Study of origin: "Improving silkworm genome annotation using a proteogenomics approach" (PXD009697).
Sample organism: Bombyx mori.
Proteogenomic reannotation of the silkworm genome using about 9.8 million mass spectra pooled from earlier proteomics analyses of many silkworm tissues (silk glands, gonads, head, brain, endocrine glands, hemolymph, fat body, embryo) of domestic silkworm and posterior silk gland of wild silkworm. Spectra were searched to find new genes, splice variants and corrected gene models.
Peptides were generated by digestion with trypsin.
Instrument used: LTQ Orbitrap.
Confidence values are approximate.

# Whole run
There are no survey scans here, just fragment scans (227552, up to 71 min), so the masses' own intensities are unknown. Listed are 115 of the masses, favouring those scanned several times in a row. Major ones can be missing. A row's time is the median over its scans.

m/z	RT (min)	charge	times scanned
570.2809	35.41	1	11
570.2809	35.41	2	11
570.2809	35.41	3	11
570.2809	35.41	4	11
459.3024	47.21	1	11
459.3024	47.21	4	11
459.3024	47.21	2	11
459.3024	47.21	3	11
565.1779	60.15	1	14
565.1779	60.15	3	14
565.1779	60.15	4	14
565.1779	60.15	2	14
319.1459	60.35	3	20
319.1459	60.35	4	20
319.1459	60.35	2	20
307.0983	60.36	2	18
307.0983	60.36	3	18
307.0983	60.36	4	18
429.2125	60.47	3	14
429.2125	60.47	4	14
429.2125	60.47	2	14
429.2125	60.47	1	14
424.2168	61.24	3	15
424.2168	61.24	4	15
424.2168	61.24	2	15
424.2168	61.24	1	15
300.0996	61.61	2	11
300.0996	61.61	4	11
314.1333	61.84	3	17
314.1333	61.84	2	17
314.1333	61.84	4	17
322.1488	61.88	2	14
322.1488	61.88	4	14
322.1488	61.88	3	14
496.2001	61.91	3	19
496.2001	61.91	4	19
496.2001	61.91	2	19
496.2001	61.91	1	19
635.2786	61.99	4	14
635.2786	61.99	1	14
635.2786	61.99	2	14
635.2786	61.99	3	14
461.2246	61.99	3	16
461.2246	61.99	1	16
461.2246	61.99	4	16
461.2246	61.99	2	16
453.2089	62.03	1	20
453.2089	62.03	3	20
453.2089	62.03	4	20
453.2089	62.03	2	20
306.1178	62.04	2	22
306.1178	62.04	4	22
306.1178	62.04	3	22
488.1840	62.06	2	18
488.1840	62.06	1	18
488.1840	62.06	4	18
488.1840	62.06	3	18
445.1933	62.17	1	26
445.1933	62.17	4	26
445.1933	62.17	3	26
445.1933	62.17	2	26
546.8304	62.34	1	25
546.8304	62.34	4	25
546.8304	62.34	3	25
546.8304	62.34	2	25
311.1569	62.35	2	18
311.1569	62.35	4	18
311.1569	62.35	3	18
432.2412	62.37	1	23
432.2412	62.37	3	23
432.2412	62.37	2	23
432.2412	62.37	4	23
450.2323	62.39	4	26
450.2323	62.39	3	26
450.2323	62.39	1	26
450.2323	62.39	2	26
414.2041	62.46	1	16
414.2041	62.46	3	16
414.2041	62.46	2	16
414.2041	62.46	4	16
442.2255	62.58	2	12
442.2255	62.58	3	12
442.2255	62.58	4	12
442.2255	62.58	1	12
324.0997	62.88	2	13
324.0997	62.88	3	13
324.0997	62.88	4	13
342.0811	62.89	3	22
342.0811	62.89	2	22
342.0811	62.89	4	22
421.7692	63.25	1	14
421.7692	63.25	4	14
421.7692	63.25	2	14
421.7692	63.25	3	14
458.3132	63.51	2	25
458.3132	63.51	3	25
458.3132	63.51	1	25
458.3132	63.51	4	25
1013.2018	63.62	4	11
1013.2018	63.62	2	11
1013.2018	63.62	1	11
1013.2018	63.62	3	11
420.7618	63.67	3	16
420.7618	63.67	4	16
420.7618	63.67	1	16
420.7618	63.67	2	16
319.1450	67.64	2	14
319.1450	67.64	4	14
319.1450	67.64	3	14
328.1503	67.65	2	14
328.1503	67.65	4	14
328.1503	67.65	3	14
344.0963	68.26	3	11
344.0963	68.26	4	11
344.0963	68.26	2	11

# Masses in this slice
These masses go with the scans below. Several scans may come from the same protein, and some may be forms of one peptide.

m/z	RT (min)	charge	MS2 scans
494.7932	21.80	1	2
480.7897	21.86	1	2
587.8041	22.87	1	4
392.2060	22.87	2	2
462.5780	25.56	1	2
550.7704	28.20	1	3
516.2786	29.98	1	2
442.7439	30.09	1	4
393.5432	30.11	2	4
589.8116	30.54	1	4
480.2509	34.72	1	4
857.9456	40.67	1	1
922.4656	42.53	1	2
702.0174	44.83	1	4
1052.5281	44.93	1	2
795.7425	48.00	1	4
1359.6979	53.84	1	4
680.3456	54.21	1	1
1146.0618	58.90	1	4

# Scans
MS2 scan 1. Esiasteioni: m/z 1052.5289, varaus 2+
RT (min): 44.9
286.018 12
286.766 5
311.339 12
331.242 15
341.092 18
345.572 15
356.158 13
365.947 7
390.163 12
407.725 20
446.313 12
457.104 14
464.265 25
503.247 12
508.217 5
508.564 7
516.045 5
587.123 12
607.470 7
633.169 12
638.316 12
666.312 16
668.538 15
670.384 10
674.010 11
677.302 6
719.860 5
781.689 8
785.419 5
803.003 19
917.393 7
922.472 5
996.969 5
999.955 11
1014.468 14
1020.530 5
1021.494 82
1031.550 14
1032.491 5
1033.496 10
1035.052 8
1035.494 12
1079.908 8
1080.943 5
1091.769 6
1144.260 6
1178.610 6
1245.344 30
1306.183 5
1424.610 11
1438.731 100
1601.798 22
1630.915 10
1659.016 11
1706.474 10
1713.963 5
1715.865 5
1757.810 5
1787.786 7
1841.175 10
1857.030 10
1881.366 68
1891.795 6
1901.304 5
Ion assignments: 1438.73: y12 | 1601.80: y13 | 666.31: b5 | 1031.55: y9 | 638.32: a5 | 390.16: b3 | 503.25: b4 | 670.38: y6 | 1178.61: y10 | 719.86: y12++ | 1757.81: b14 | 785.42: y7 | 922.47: y15++
Rank 1: PYEIYPYFFVDSHVISK
How sure: almost certain, 99%
Protein: Sex-specific storage-protein 1 (SP1, P09179)

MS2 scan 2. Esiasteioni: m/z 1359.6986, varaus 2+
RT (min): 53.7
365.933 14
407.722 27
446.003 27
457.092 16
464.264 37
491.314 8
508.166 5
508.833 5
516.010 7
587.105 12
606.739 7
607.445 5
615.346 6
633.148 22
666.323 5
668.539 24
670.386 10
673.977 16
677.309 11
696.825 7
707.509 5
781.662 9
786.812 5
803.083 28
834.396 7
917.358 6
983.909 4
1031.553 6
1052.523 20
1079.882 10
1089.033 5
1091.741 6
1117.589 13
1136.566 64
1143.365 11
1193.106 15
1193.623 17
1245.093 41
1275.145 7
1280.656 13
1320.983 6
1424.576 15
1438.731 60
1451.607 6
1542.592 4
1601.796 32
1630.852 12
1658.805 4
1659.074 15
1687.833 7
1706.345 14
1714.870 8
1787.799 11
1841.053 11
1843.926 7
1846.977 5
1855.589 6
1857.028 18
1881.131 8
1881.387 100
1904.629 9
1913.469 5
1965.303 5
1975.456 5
Compared with scan 1, the neutral mass is about 614.34 Da heavier. Recurring here: that scan's y6, y9, y12 and y13. Moved by the same mass: scan 1's b4 to 1117.59 (b10 here), b5 to 1280.66 (b11 here).
Ion assignments: 1136.57: y19++ | 1438.73: y12 | 1601.80: y13 | 1052.52: y17++ | 1193.11: y20++ | 1280.66: b11 | 1117.59: b10 | 670.39: y6 | 1714.87: y14 | 1843.93: y15 | 1687.83: b14 | 1031.55: y9 | 615.35: b6
Rank 1: GLYLPAPYEIYPYFFVDSHVISK
How sure: highly likely, 90%
Protein: Sex-specific storage-protein 1 (SP1, P09179)

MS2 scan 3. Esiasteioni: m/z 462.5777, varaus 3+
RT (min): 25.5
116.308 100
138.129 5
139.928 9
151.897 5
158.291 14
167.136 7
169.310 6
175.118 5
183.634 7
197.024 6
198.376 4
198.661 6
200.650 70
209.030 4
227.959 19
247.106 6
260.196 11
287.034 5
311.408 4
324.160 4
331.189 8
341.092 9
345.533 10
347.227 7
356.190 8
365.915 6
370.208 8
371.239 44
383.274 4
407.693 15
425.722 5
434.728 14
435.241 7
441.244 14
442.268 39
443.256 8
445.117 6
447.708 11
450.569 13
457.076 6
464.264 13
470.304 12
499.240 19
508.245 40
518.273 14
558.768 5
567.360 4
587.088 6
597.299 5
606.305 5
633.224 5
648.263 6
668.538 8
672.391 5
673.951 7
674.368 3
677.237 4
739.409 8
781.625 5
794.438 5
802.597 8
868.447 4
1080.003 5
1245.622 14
Ion assignments: 371.24: y3 | 508.25: b9++ | 499.24: b9-H2O++ | 518.27: y4 | 434.73: b8++ | 441.24: precursor-CH4SO+++ | 370.21: b7++ | 739.41: b7 | 175.12: y1 | 606.31: b11++ | 425.72: b8-H2O++ | 597.30: b11-H2O++ | 558.77: y10++ | 567.36: b5 | 383.27: b3 | 324.16: y5++ | 868.45: b8
Rank 1: IRLPSGDEM[+15.9949]PVR
How sure: almost certain, 99%
Protein: Sex-specific storage-protein 1 (SP1, P09179)

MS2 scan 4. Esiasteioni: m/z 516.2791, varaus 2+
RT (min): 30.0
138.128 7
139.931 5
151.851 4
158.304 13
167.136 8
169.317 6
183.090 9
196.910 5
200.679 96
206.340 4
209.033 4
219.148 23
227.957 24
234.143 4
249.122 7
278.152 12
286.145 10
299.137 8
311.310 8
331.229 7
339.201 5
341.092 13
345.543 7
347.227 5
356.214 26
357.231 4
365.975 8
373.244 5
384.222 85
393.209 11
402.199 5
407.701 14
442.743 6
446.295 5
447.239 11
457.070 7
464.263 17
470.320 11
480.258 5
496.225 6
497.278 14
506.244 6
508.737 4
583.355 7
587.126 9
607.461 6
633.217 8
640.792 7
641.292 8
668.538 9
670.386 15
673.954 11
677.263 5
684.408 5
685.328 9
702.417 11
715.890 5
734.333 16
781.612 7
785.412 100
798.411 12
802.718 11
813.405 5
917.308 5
Ion assignments: 785.41: y7 | 219.15: a2 | 670.39: y6 | 798.41: b7 | 393.21: y7++ | 685.33: b6 | 583.36: y5 | 442.74: y8++ | 347.23: y3 | 446.30: y4 | 234.14: y2
Rank 1: FVDSHVISK
How sure: almost certain, 99%
Protein: Sex-specific storage-protein 1 (SP1, P09179)

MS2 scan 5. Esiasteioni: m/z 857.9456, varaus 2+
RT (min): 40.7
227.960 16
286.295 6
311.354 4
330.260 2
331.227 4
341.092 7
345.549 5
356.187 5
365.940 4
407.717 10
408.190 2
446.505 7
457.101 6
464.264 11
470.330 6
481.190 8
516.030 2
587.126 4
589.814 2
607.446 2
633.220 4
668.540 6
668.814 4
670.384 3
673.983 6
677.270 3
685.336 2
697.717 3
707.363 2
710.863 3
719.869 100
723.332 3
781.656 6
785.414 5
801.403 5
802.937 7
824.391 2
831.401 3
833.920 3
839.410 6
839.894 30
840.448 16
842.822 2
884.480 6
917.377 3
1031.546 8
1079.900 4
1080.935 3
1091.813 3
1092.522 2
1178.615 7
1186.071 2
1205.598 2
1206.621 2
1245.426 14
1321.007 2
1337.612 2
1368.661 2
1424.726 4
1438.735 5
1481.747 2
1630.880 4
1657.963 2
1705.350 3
Compared with scan 1, this peptide measures about 389.17 Da lighter. Shared peaks include scan 1's y6, y7, y9, y10, y12 and y12++. Shifted by that mass: scan 1's b14 to 1368.66 (b11 here).
Ion assignments: 719.87: y12++ | 1031.55: y9 | 1178.62: y10 | 884.48: y8 | 801.40: y13++ | 1438.74: y12 | 785.41: y7 | 710.86: y12-H2O++ | 670.38: y6 | 831.40: b6 | 1368.66: b11 | 1481.75: b12 | 408.19: internal PYF | 589.81: y10++
Rank 1: IYPYFFVDSHVISK
How sure: almost certain, 99%
Protein: Sex-specific storage-protein 1 (SP1, P09179)

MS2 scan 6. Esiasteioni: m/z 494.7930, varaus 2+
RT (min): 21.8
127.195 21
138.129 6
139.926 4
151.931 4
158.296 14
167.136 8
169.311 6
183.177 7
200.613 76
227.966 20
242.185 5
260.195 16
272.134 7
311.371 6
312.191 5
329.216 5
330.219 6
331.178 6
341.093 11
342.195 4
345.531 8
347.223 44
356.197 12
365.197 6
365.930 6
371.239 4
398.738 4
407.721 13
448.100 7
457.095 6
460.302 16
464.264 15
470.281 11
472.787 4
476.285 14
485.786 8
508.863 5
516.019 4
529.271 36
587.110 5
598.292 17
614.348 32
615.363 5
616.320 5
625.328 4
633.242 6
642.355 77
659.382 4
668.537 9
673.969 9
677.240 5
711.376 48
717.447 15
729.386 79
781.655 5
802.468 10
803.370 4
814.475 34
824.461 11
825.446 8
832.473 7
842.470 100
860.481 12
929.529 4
Ion assignments: 842.47: b8 | 729.39: b7 | 642.36: b6 | 711.38: b7-H2O | 529.27: b5 | 814.48: a8 | 260.20: y2 | 717.45: y7 | 824.46: b8-H2O | 485.79: precursor-H2O++ | 825.45: b8-NH3 | 272.13: b2 | 832.47: y8 | 365.20: b7++ | 329.22: y3-H2O | 242.19: y2-H2O | 625.33: b6-NH3
Rank 1: RDGTVISLK
How sure: almost certain, 99%
Protein: Sex-specific storage-protein 1 (SP1, P09179)

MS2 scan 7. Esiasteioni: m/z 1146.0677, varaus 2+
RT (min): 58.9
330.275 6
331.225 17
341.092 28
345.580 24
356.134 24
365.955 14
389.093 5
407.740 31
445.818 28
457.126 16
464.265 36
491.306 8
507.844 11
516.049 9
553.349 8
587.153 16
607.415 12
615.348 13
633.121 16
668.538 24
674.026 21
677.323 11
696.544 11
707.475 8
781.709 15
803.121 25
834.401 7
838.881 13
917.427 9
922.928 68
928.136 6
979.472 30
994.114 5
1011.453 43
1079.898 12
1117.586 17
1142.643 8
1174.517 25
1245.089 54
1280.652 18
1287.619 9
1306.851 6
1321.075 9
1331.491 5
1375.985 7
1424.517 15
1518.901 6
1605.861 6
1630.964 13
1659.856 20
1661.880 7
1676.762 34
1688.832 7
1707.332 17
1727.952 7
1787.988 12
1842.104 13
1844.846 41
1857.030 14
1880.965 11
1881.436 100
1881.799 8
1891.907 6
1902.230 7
Relative to scan 2, the neutral mass is about 427.26 Da lighter. Shared peaks include that scan's b6, b10 and b11. Shifted by that mass, divided by the ion's charge: that scan's y12 to 1011.45 (y8 here), y13 to 1174.52 (y9 here), y17++ to 838.88 (y13++ here), y19++ to 922.93 (y15++ here), y20++ to 979.47 (y16++ here).
Ion assignments: 922.93: y15++ | 1011.45: y8 | 1844.85: y15 | 1676.76: y13 | 979.47: y16++ | 1174.52: y9 | 1280.65: b11 | 1117.59: b10 | 615.35: b6 | 838.88: y13++
Rank 1: GLYLPAPYEIYPYFFVDSH
How sure: more likely than not, 80%
Next best: another sequence or form [less likely, 20%]
Protein: Sex-specific storage-protein 1 (SP1, P09179), if the peptide is right

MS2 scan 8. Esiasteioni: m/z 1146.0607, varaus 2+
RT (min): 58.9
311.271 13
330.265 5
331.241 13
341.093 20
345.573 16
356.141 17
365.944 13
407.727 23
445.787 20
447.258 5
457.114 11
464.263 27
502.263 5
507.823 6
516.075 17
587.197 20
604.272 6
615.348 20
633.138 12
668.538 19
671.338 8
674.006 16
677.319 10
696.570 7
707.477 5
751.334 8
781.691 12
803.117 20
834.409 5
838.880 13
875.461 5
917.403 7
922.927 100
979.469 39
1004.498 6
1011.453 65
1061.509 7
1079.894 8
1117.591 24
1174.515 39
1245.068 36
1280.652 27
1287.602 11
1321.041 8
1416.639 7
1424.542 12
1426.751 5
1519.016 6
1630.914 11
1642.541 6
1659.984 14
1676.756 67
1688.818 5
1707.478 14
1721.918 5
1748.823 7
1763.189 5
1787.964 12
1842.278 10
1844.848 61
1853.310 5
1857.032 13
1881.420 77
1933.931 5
Relative to scan 2, this peptide measures about 427.28 Da lighter. Recurring here: that scan's b6, b10 and b11. Moved by the same mass: that scan's y9 to 604.27 (y5 here), y12 to 1011.45 (y8 here), y13 to 1174.52 (y9 here), y14 to 1287.60 (y10 here), y15 to 1416.64 (y11 here).
Ion assignments: 922.93: y15++ | 1676.76: y13 | 1011.45: y8 | 1844.85: y15 | 1174.52: y9 | 979.47: y16++ | 1280.65: b11 | 1117.59: b10 | 615.35: b6 | 838.88: y13++ | 1287.60: y10 | 671.34: internal PAPYEI | 751.33: y6 | 1416.64: y11 | 604.27: y5 | 1004.50: b9 | 875.46: b8 | 447.26: b4
Rank 1: GLYLPAPYEIYPYFFVDSH
How sure: almost certain, 99%
Protein: Sex-specific storage-protein 1 (SP1, P09179)

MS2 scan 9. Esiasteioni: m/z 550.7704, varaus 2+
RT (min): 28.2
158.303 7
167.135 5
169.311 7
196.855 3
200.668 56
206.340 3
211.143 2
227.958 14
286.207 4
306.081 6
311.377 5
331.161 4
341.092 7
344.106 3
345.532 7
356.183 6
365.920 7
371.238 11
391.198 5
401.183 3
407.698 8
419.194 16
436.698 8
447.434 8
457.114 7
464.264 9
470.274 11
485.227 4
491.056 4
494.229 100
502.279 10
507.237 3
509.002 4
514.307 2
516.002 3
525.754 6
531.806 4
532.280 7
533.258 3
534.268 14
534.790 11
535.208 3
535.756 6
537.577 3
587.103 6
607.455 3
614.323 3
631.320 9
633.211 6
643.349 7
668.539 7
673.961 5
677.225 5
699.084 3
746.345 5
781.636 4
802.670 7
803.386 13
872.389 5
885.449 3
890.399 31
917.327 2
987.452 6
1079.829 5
Ion assignments: 494.23: y9++ | 890.40: y8 | 371.24: y3 | 502.28: y4 | 631.32: y5 | 436.70: y8-H2O++ | 987.45: y9 | 872.39: y8-H2O | 746.35: y6 | 485.23: y9-H2O++ | 211.14: b2
Rank 1: LPSGDEMPVR
How sure: almost certain, 99%
Protein: Sex-specific storage-protein 1 (SP1, P09179)

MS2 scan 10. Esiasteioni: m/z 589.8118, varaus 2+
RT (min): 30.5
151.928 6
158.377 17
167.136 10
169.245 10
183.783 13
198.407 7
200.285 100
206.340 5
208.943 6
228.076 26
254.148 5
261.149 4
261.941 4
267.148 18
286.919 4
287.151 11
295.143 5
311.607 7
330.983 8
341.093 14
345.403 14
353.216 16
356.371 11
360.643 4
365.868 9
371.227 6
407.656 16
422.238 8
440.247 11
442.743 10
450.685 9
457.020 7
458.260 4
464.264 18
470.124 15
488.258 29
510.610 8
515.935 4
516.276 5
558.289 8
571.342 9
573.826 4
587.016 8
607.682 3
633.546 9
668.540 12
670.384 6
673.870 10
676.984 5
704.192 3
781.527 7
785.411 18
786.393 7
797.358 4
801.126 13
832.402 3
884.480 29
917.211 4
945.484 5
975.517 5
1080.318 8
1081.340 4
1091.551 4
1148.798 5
Relative to scan 4, the neutral mass is about 147.07 Da heavier. Shared peaks include scan 4's y6, y7 and y8++. Shifted by that mass: that scan's b6 to 832.40 (b7 here), b7 to 945.48 (b8 here).
Ion assignments: 884.48: y8 | 785.41: y7 | 267.15: a2 | 442.74: y8++ | 670.38: y6 | 516.28: y9++ | 295.14: b2 | 945.48: b8 | 832.40: b7
Rank 1: FFVDSHVISK
How sure: highly likely, 85%
Next best: another sequence or form [less likely, 15%]
Protein: Sex-specific storage-protein 1 (SP1, P09179)

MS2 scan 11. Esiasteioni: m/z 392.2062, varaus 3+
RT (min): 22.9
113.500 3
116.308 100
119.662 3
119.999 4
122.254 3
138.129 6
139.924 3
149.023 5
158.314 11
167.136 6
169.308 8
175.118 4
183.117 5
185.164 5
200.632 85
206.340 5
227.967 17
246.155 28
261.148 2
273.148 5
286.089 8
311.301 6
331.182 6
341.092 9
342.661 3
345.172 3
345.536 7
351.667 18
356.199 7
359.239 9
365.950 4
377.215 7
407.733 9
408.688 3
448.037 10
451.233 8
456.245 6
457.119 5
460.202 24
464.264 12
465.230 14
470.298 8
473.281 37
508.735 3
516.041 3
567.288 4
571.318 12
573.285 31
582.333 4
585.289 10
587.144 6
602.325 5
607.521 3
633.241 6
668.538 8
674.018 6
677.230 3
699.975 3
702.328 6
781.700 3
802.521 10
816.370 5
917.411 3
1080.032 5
Ion assignments: 473.28: y4 | 573.29: b5 | 246.16: y2 | 460.20: b4 | 351.67: b6++ | 465.23: b8++ | 359.24: y3 | 702.33: b6 | 602.33: y5 | 816.37: b7 | 175.12: y1 | 342.66: b6-H2O++ | 408.69: b7++ | 345.17: b3
Rank 1: KSEDIENLAR
How sure: almost certain, 99%
Protein: Sex-specific storage-protein 1 (SP1, P09179)

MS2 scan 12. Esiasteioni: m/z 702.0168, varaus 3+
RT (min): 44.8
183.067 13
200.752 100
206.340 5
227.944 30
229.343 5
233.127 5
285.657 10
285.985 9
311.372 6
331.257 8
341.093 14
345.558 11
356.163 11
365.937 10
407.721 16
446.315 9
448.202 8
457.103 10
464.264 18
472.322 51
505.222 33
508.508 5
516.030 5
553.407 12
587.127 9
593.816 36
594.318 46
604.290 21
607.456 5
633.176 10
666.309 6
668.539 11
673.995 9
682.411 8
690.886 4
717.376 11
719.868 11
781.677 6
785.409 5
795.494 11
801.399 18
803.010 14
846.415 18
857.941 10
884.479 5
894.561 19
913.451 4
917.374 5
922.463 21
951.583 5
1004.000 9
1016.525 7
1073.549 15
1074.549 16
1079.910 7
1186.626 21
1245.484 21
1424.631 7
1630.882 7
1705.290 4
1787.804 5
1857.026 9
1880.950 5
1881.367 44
Same neutral mass as scan 1, at another charge and at about the same time. Recurring here: that scan's b5, y7, y12++ and y15++.
Ion assignments: 922.46: y15++ | 801.40: y13++ | 719.87: y12++ | 857.94: y14++ | 1004.00: y16++ | 666.31: b5 | 785.41: y7 | 884.48: y8 | 233.13: a2 | 913.45: y15-H2O++
Rank 1: PYEIYPYFFVDSHVISK
How sure: highly likely, 85%
Next best: another sequence or form [less likely, 15%]
Protein: Sex-specific storage-protein 1 (SP1, P09179)

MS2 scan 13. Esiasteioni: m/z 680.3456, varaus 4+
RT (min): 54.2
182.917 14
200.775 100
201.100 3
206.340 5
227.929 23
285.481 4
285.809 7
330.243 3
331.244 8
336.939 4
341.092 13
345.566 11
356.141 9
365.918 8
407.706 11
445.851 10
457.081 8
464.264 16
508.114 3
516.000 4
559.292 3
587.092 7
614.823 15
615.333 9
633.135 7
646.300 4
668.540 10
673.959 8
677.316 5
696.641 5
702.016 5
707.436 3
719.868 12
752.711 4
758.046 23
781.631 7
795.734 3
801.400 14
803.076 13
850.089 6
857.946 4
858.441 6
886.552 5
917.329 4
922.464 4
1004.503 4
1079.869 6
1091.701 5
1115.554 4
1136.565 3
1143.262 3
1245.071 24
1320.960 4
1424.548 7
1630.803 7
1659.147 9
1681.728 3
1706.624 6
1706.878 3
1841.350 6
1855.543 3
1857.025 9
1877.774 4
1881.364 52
Relative to scan 12, this peptide measures about 614.32 Da heavier. The peaks in common include scan 12's y12++, y13++, y14++ and y15++.
Ion assignments: 758.05: y19+++ | 801.40: y13++ | 719.87: y12++ | 858.44: y14++ 13C | 850.09: y21+++ | 702.02: y17+++ | 857.95: y14++ | 922.46: y15++ | 1004.50: b9 | 795.73: y20+++ | 1136.57: y19++
Rank 1: GLYLPAPYEIYPYFFVDSHVISK
How sure: about even, 55%
Next best: another sequence or form [about even, 45%]
Protein: Sex-specific storage-protein 1 (SP1, P09179), if the peptide is right

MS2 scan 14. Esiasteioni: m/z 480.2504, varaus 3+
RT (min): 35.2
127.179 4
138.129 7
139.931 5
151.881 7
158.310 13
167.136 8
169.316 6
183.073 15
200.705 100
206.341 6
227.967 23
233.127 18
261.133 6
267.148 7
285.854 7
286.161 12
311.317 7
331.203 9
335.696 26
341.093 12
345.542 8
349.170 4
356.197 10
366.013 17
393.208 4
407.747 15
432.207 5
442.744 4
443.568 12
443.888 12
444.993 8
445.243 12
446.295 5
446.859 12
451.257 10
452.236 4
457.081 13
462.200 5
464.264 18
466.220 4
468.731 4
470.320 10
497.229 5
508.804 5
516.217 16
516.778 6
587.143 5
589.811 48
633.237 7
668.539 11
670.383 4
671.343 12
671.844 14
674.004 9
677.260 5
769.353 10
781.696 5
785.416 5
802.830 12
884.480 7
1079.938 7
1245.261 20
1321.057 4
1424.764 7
Relative to scan 10, this peptide measures about 260.12 Da heavier. Shared peaks include scan 10's y6, y7, y8 and y8++.
Ion assignments: 589.81: y10++ | 335.70: y6++ | 233.13: a2 | 671.84: y11++ 13C | 671.34: y11++ | 769.35: b6 | 884.48: y8 | 785.42: y7 | 446.30: y4 | 497.23: b8++ | 670.38: y6 | 393.21: y7++ | 442.74: y8++
Rank 1: PYFFVDSHVISK
How sure: almost certain, 99%
Protein: Sex-specific storage-protein 1 (SP1, P09179)

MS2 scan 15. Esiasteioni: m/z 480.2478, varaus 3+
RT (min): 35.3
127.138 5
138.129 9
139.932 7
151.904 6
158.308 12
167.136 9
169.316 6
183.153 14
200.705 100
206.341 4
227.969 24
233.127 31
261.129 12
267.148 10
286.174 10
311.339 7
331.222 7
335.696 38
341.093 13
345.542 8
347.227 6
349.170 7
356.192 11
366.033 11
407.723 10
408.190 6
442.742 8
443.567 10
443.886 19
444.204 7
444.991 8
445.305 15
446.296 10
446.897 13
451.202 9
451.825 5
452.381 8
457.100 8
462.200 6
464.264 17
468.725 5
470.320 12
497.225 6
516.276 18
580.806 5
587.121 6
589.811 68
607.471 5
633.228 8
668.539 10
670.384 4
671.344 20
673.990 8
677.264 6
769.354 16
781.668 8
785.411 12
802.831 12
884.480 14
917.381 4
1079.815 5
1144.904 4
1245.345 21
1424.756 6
Same precursor as scan 14 and at about the same time. Shared peaks include that scan's y4, y6, y6++, y7, y8, y8++, y10++ and y11++.
Ion assignments: 589.81: y10++ | 335.70: y6++ | 233.13: a2 | 671.34: y11++ | 516.28: y9++ | 769.35: b6 | 884.48: y8 | 785.41: y7 | 446.30: y4 | 442.74: y8++ | 347.23: y3 | 497.23: b8++ | 408.19: b3 | 580.81: y10-H2O++ | 670.38: y6
Rank 1: PYFFVDSHVISK
How sure: almost certain, 99%
Protein: Sex-specific storage-protein 1 (SP1, P09179)

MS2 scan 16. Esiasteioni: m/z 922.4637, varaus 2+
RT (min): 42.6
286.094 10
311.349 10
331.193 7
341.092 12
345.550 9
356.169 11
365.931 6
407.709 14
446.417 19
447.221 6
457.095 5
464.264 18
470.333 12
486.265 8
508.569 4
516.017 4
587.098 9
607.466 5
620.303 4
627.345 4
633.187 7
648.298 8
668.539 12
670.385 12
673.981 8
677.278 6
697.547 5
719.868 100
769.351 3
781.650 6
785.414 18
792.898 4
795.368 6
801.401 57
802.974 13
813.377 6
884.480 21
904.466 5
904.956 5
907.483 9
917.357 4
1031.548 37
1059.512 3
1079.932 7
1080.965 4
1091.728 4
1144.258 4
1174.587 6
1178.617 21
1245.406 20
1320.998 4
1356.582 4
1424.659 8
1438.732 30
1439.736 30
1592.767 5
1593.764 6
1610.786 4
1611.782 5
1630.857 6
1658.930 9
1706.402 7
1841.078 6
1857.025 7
Relative to scan 5, the neutral mass is about 129.04 Da heavier. Recurring here: scan 5's y6, y7, y8, y9, y10, y12, y12++ and y13++. Shifted by that mass: that scan's b12 to 1610.79 (b13 here).
Ion assignments: 719.87: y12++ | 801.40: y13++ | 1031.55: y9 | 1439.74: y12 13C | 1438.73: y12 | 1178.62: y10 | 884.48: y8 | 785.41: y7 | 670.39: y6 | 648.30: b5-H2O | 813.38: b6 | 795.37: b6-H2O | 1593.76: b13-H2O 13C | 1611.78: b13 13C | 1592.77: b13-H2O | 1610.79: b13 | 769.35: internal PYFFVD | 1059.51: b8
Rank 1: EIYPYFFVDSHVISK
How sure: almost certain, 99%
Protein: Sex-specific storage-protein 1 (SP1, P09179)

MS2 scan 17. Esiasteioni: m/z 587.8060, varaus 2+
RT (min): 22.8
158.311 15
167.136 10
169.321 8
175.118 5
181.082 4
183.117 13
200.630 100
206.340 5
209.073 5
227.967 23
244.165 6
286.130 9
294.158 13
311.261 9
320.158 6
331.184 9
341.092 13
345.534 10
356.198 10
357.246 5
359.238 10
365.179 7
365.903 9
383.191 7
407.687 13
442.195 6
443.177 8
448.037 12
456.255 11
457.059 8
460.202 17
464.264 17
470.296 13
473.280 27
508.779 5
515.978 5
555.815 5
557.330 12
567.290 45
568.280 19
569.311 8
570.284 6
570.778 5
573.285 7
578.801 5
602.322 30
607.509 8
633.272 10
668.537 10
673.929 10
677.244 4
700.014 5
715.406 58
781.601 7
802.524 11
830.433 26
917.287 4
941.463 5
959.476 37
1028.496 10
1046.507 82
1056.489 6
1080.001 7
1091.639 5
Same neutral mass as scan 11, at another charge and at about the same time. Shared peaks include scan 11's b4, b5, y1, y3, y4 and y5.
Ion assignments: 1046.51: y9 | 715.41: y6 | 959.48: y8 | 602.32: y5 | 473.28: y4 | 830.43: y7 | 460.20: b4 | 456.26: y4-NH3 | 1028.50: y9-H2O | 359.24: y3 | 443.18: b4-NH3 | 573.29: b5 | 442.20: b4-H2O | 175.12: y1 | 578.80: precursor-H2O++ | 941.46: y8-H2O
Rank 1: KSEDIENLAR
How sure: almost certain, 99%
Protein: Sex-specific storage-protein 1 (SP1, P09179)

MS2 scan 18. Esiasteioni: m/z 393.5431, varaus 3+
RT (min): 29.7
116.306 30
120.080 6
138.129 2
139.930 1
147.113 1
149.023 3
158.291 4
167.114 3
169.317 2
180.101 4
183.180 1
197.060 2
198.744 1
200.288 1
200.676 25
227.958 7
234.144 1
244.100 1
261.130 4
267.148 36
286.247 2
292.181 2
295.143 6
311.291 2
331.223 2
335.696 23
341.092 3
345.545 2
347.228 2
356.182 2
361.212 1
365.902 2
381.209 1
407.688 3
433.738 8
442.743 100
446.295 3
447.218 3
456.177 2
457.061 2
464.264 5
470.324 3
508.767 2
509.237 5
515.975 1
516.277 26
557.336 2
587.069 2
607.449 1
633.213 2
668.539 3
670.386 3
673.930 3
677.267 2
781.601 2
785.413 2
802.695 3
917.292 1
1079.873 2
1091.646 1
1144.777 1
Same neutral mass as scan 10, at another charge. The peaks in common include scan 10's b2, y6, y7, y8++ and y9++.
Ion assignments: 442.74: y8++ | 267.15: a2 | 516.28: y9++ | 335.70: y6++ | 433.74: y8-H2O++ | 120.08: Imm-F | 295.14: b2 | 509.24: b4 | 446.30: y4 | 670.39: y6 | 785.41: y7 | 292.18: y5++ | 347.23: y3 | 147.11: y1 | 234.14: y2
Rank 1: FFVDSHVISK
How sure: almost certain, 99%
Protein: Sex-specific storage-protein 1 (SP1, P09179)

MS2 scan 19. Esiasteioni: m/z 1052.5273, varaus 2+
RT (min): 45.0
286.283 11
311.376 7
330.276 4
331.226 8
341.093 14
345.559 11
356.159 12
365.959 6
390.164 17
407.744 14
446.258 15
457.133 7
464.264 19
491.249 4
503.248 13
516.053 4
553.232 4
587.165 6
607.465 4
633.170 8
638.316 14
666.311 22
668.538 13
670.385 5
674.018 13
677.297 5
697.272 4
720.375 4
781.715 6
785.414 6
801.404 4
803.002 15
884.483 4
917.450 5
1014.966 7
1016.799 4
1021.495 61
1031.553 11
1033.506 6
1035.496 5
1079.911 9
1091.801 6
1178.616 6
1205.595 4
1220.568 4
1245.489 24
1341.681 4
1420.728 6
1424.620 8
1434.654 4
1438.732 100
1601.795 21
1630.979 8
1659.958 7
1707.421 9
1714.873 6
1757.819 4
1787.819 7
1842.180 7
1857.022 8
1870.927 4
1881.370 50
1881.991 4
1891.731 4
The same precursor as scan 1 and at about the same time. The peaks in common include that scan's b5, b14, y6, y7, y9, y10, y12 and y13.
Ion assignments: 1438.73: y12 | 666.31: b5 | 1601.80: y13 | 390.16: b3 | 638.32: a5 | 503.25: b4 | 1031.55: y9 | 1420.73: y12-H2O | 1178.62: y10 | 785.41: y7 | 1714.87: y14 | 670.39: y6 | 1341.68: y11 | 1434.65: b11 | 1220.57: b9 | 884.48: y8 | 1757.82: b14 | 801.40: y13++
Rank 1: PYEIYPYFFVDSHVISK
How sure: almost certain, 99%
Protein: Sex-specific storage-protein 1 (SP1, P09179)

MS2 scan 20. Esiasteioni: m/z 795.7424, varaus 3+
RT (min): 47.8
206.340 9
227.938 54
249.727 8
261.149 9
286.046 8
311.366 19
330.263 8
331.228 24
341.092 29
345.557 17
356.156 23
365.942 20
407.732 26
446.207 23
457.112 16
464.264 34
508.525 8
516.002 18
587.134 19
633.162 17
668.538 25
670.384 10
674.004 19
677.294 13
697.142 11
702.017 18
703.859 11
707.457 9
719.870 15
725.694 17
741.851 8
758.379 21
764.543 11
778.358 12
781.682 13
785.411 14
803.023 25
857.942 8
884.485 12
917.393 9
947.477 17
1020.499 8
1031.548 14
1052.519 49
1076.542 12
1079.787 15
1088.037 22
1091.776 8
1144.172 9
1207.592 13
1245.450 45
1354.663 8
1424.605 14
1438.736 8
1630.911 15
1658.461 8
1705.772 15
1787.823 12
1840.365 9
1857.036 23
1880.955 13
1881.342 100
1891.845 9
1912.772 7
Relative to scan 1, the neutral mass is about 281.16 Da heavier. Recurring here: that scan's y6, y7, y9, y12 and y12++. Moved by the same mass: that scan's b5 to 947.48 (b8 here).
Ion assignments: 1052.52: y17++ | 1088.04: y18++ | 702.02: y17+++ | 947.48: b8 | 725.69: y18+++ | 719.87: y12++ | 1031.55: y9 | 785.41: y7 | 1207.59: b10 | 884.49: y8 | 1076.54: b18++ | 670.38: y6 | 857.94: y14++ | 1354.66: b11 | 1438.74: y12
Rank 1: LPAPYEIYPYFFVDSHVISK
How sure: almost certain, 99%
Protein: Sex-specific storage-protein 1 (SP1, P09179)

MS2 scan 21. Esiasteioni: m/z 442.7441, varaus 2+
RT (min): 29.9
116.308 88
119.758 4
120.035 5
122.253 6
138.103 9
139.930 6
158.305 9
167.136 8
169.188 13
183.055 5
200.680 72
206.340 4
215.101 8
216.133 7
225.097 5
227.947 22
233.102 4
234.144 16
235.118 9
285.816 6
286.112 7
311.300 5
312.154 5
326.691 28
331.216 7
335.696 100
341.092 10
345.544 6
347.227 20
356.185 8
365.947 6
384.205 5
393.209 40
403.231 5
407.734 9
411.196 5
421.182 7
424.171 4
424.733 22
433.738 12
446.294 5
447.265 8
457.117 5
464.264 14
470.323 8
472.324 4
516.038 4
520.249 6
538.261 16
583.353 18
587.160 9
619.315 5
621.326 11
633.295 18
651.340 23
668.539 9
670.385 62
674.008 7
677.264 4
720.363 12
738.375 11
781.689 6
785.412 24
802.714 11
Relative to scan 4, this peptide measures about 147.07 Da lighter. The peaks in common include that scan's y2, y3, y4, y5, y6, y7 and y7++. Shifted by that mass: scan 4's b6 to 538.26 (b5 here), b7 to 651.34 (b6 here).
Ion assignments: 335.70: y6++ | 670.39: y6 | 393.21: y7++ | 326.69: y6-H2O++ | 785.41: y7 | 651.34: b6 | 347.23: y3 | 583.35: y5 | 538.26: b5 | 234.14: y2 | 720.36: b7-H2O | 433.74: precursor-H2O++ | 738.38: b7 | 215.10: b2 | 421.18: b4-H2O | 216.13: y2-H2O | 520.25: b5-H2O | 446.29: y4 | 384.21: y7-H2O++ | 225.10: internal SH
Rank 1: VDSHVISK
How sure: almost certain, 99%
Protein: Sex-specific storage-protein 1 (SP1, P09179)

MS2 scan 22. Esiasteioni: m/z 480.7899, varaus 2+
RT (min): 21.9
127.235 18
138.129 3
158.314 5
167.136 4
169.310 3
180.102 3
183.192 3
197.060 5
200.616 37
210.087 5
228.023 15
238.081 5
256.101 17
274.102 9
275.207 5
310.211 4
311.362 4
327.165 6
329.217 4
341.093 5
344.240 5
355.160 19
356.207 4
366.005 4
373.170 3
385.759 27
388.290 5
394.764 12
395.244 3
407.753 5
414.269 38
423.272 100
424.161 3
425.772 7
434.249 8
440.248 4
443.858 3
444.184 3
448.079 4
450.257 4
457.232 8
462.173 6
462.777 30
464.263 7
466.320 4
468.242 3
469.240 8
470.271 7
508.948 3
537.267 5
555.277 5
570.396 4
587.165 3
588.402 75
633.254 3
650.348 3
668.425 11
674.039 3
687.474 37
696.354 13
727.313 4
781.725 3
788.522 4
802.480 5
Ion assignments: 423.27: y8++ | 588.40: y5 | 414.27: y8-H2O++ | 687.47: y6 | 385.76: y7-H2O++ | 355.16: b4-H2O | 394.76: y7++ | 274.10: b3 | 275.21: y2 | 344.24: y6++ | 555.28: b6-H2O | 388.29: y3 | 570.40: y5-H2O | 788.52: y7 | 329.22: internal SLK | 468.24: b5-H2O | 373.17: b4
Rank 1: DGTVISLKK
How sure: almost certain, 99%
Protein: Sex-specific storage-protein 1 (SP1, P09179)

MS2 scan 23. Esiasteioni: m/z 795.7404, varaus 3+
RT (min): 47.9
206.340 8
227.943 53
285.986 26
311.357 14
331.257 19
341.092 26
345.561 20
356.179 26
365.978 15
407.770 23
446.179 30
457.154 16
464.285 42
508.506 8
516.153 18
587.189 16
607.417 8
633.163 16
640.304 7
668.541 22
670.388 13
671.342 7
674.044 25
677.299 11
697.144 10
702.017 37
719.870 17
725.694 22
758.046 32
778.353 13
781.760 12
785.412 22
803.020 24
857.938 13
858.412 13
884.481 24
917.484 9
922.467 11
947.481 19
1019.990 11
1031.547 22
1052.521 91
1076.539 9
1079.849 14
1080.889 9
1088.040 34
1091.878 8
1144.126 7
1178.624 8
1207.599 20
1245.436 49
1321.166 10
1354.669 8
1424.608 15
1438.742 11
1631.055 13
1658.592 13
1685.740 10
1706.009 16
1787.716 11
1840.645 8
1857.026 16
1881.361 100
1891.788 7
The same precursor as scan 20 and at about the same time. Recurring here: scan 20's y9, y12, y12++, y14++, y17++, y17+++, y18++ and y18+++.
Ion assignments: 1052.52: y17++ | 702.02: y17+++ | 1088.04: y18++ | 758.05: y19+++ | 884.48: y8 | 1031.55: y9 | 725.69: y18+++ | 785.41: y7 | 1207.60: b10 | 947.48: b8 | 719.87: y12++ | 857.94: y14++ | 670.39: y6 | 1438.74: y12 | 1019.99: b17++ | 922.47: y15++ | 1076.54: b18++ | 1178.62: y10 | 1354.67: b11 | 671.34: b6
Rank 1: LPAPYEIYPYFFVDSHVISK
How sure: almost certain, 99%
Protein: Sex-specific storage-protein 1 (SP1, P09179)

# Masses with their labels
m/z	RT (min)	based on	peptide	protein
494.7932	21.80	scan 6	RDGTVISLK	SP1
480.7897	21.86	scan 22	DGTVISLKK	SP1
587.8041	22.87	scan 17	KSEDIENLAR	SP1
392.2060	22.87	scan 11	KSEDIENLAR	SP1
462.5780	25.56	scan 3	IRLPSGDEM[+15.9949]PVR	SP1
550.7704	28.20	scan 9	LPSGDEMPVR	SP1
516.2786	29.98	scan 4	FVDSHVISK	SP1
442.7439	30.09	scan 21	VDSHVISK	SP1
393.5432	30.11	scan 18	FFVDSHVISK	SP1
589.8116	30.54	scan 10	FFVDSHVISK	SP1
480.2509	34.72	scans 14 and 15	PYFFVDSHVISK	SP1
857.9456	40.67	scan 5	IYPYFFVDSHVISK	SP1
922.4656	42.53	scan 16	EIYPYFFVDSHVISK	SP1
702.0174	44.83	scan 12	PYEIYPYFFVDSHVISK	SP1
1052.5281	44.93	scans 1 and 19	PYEIYPYFFVDSHVISK	SP1
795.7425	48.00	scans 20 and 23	LPAPYEIYPYFFVDSHVISK	SP1
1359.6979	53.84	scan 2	GLYLPAPYEIYPYFFVDSHVISK	SP1
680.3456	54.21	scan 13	GLYLPAPYEIYPYFFVDSHVISK (uncertain)	SP1, if the peptide is right
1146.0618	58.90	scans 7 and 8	GLYLPAPYEIYPYFFVDSH	SP1

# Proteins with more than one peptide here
- Scans 1, 2, 3, 4, 5, 6, 8, 9, 10, 11, 12, 14, 15, 16, 17, 18, 19, 20, 21, 22 and 23: 15 peptides of Sex-specific storage-protein 1 (SP1, P09179). These scans cover residues 159-181, 308-319 and 356-374 of its 747 residues. Scans 7 and 13 may belong here too.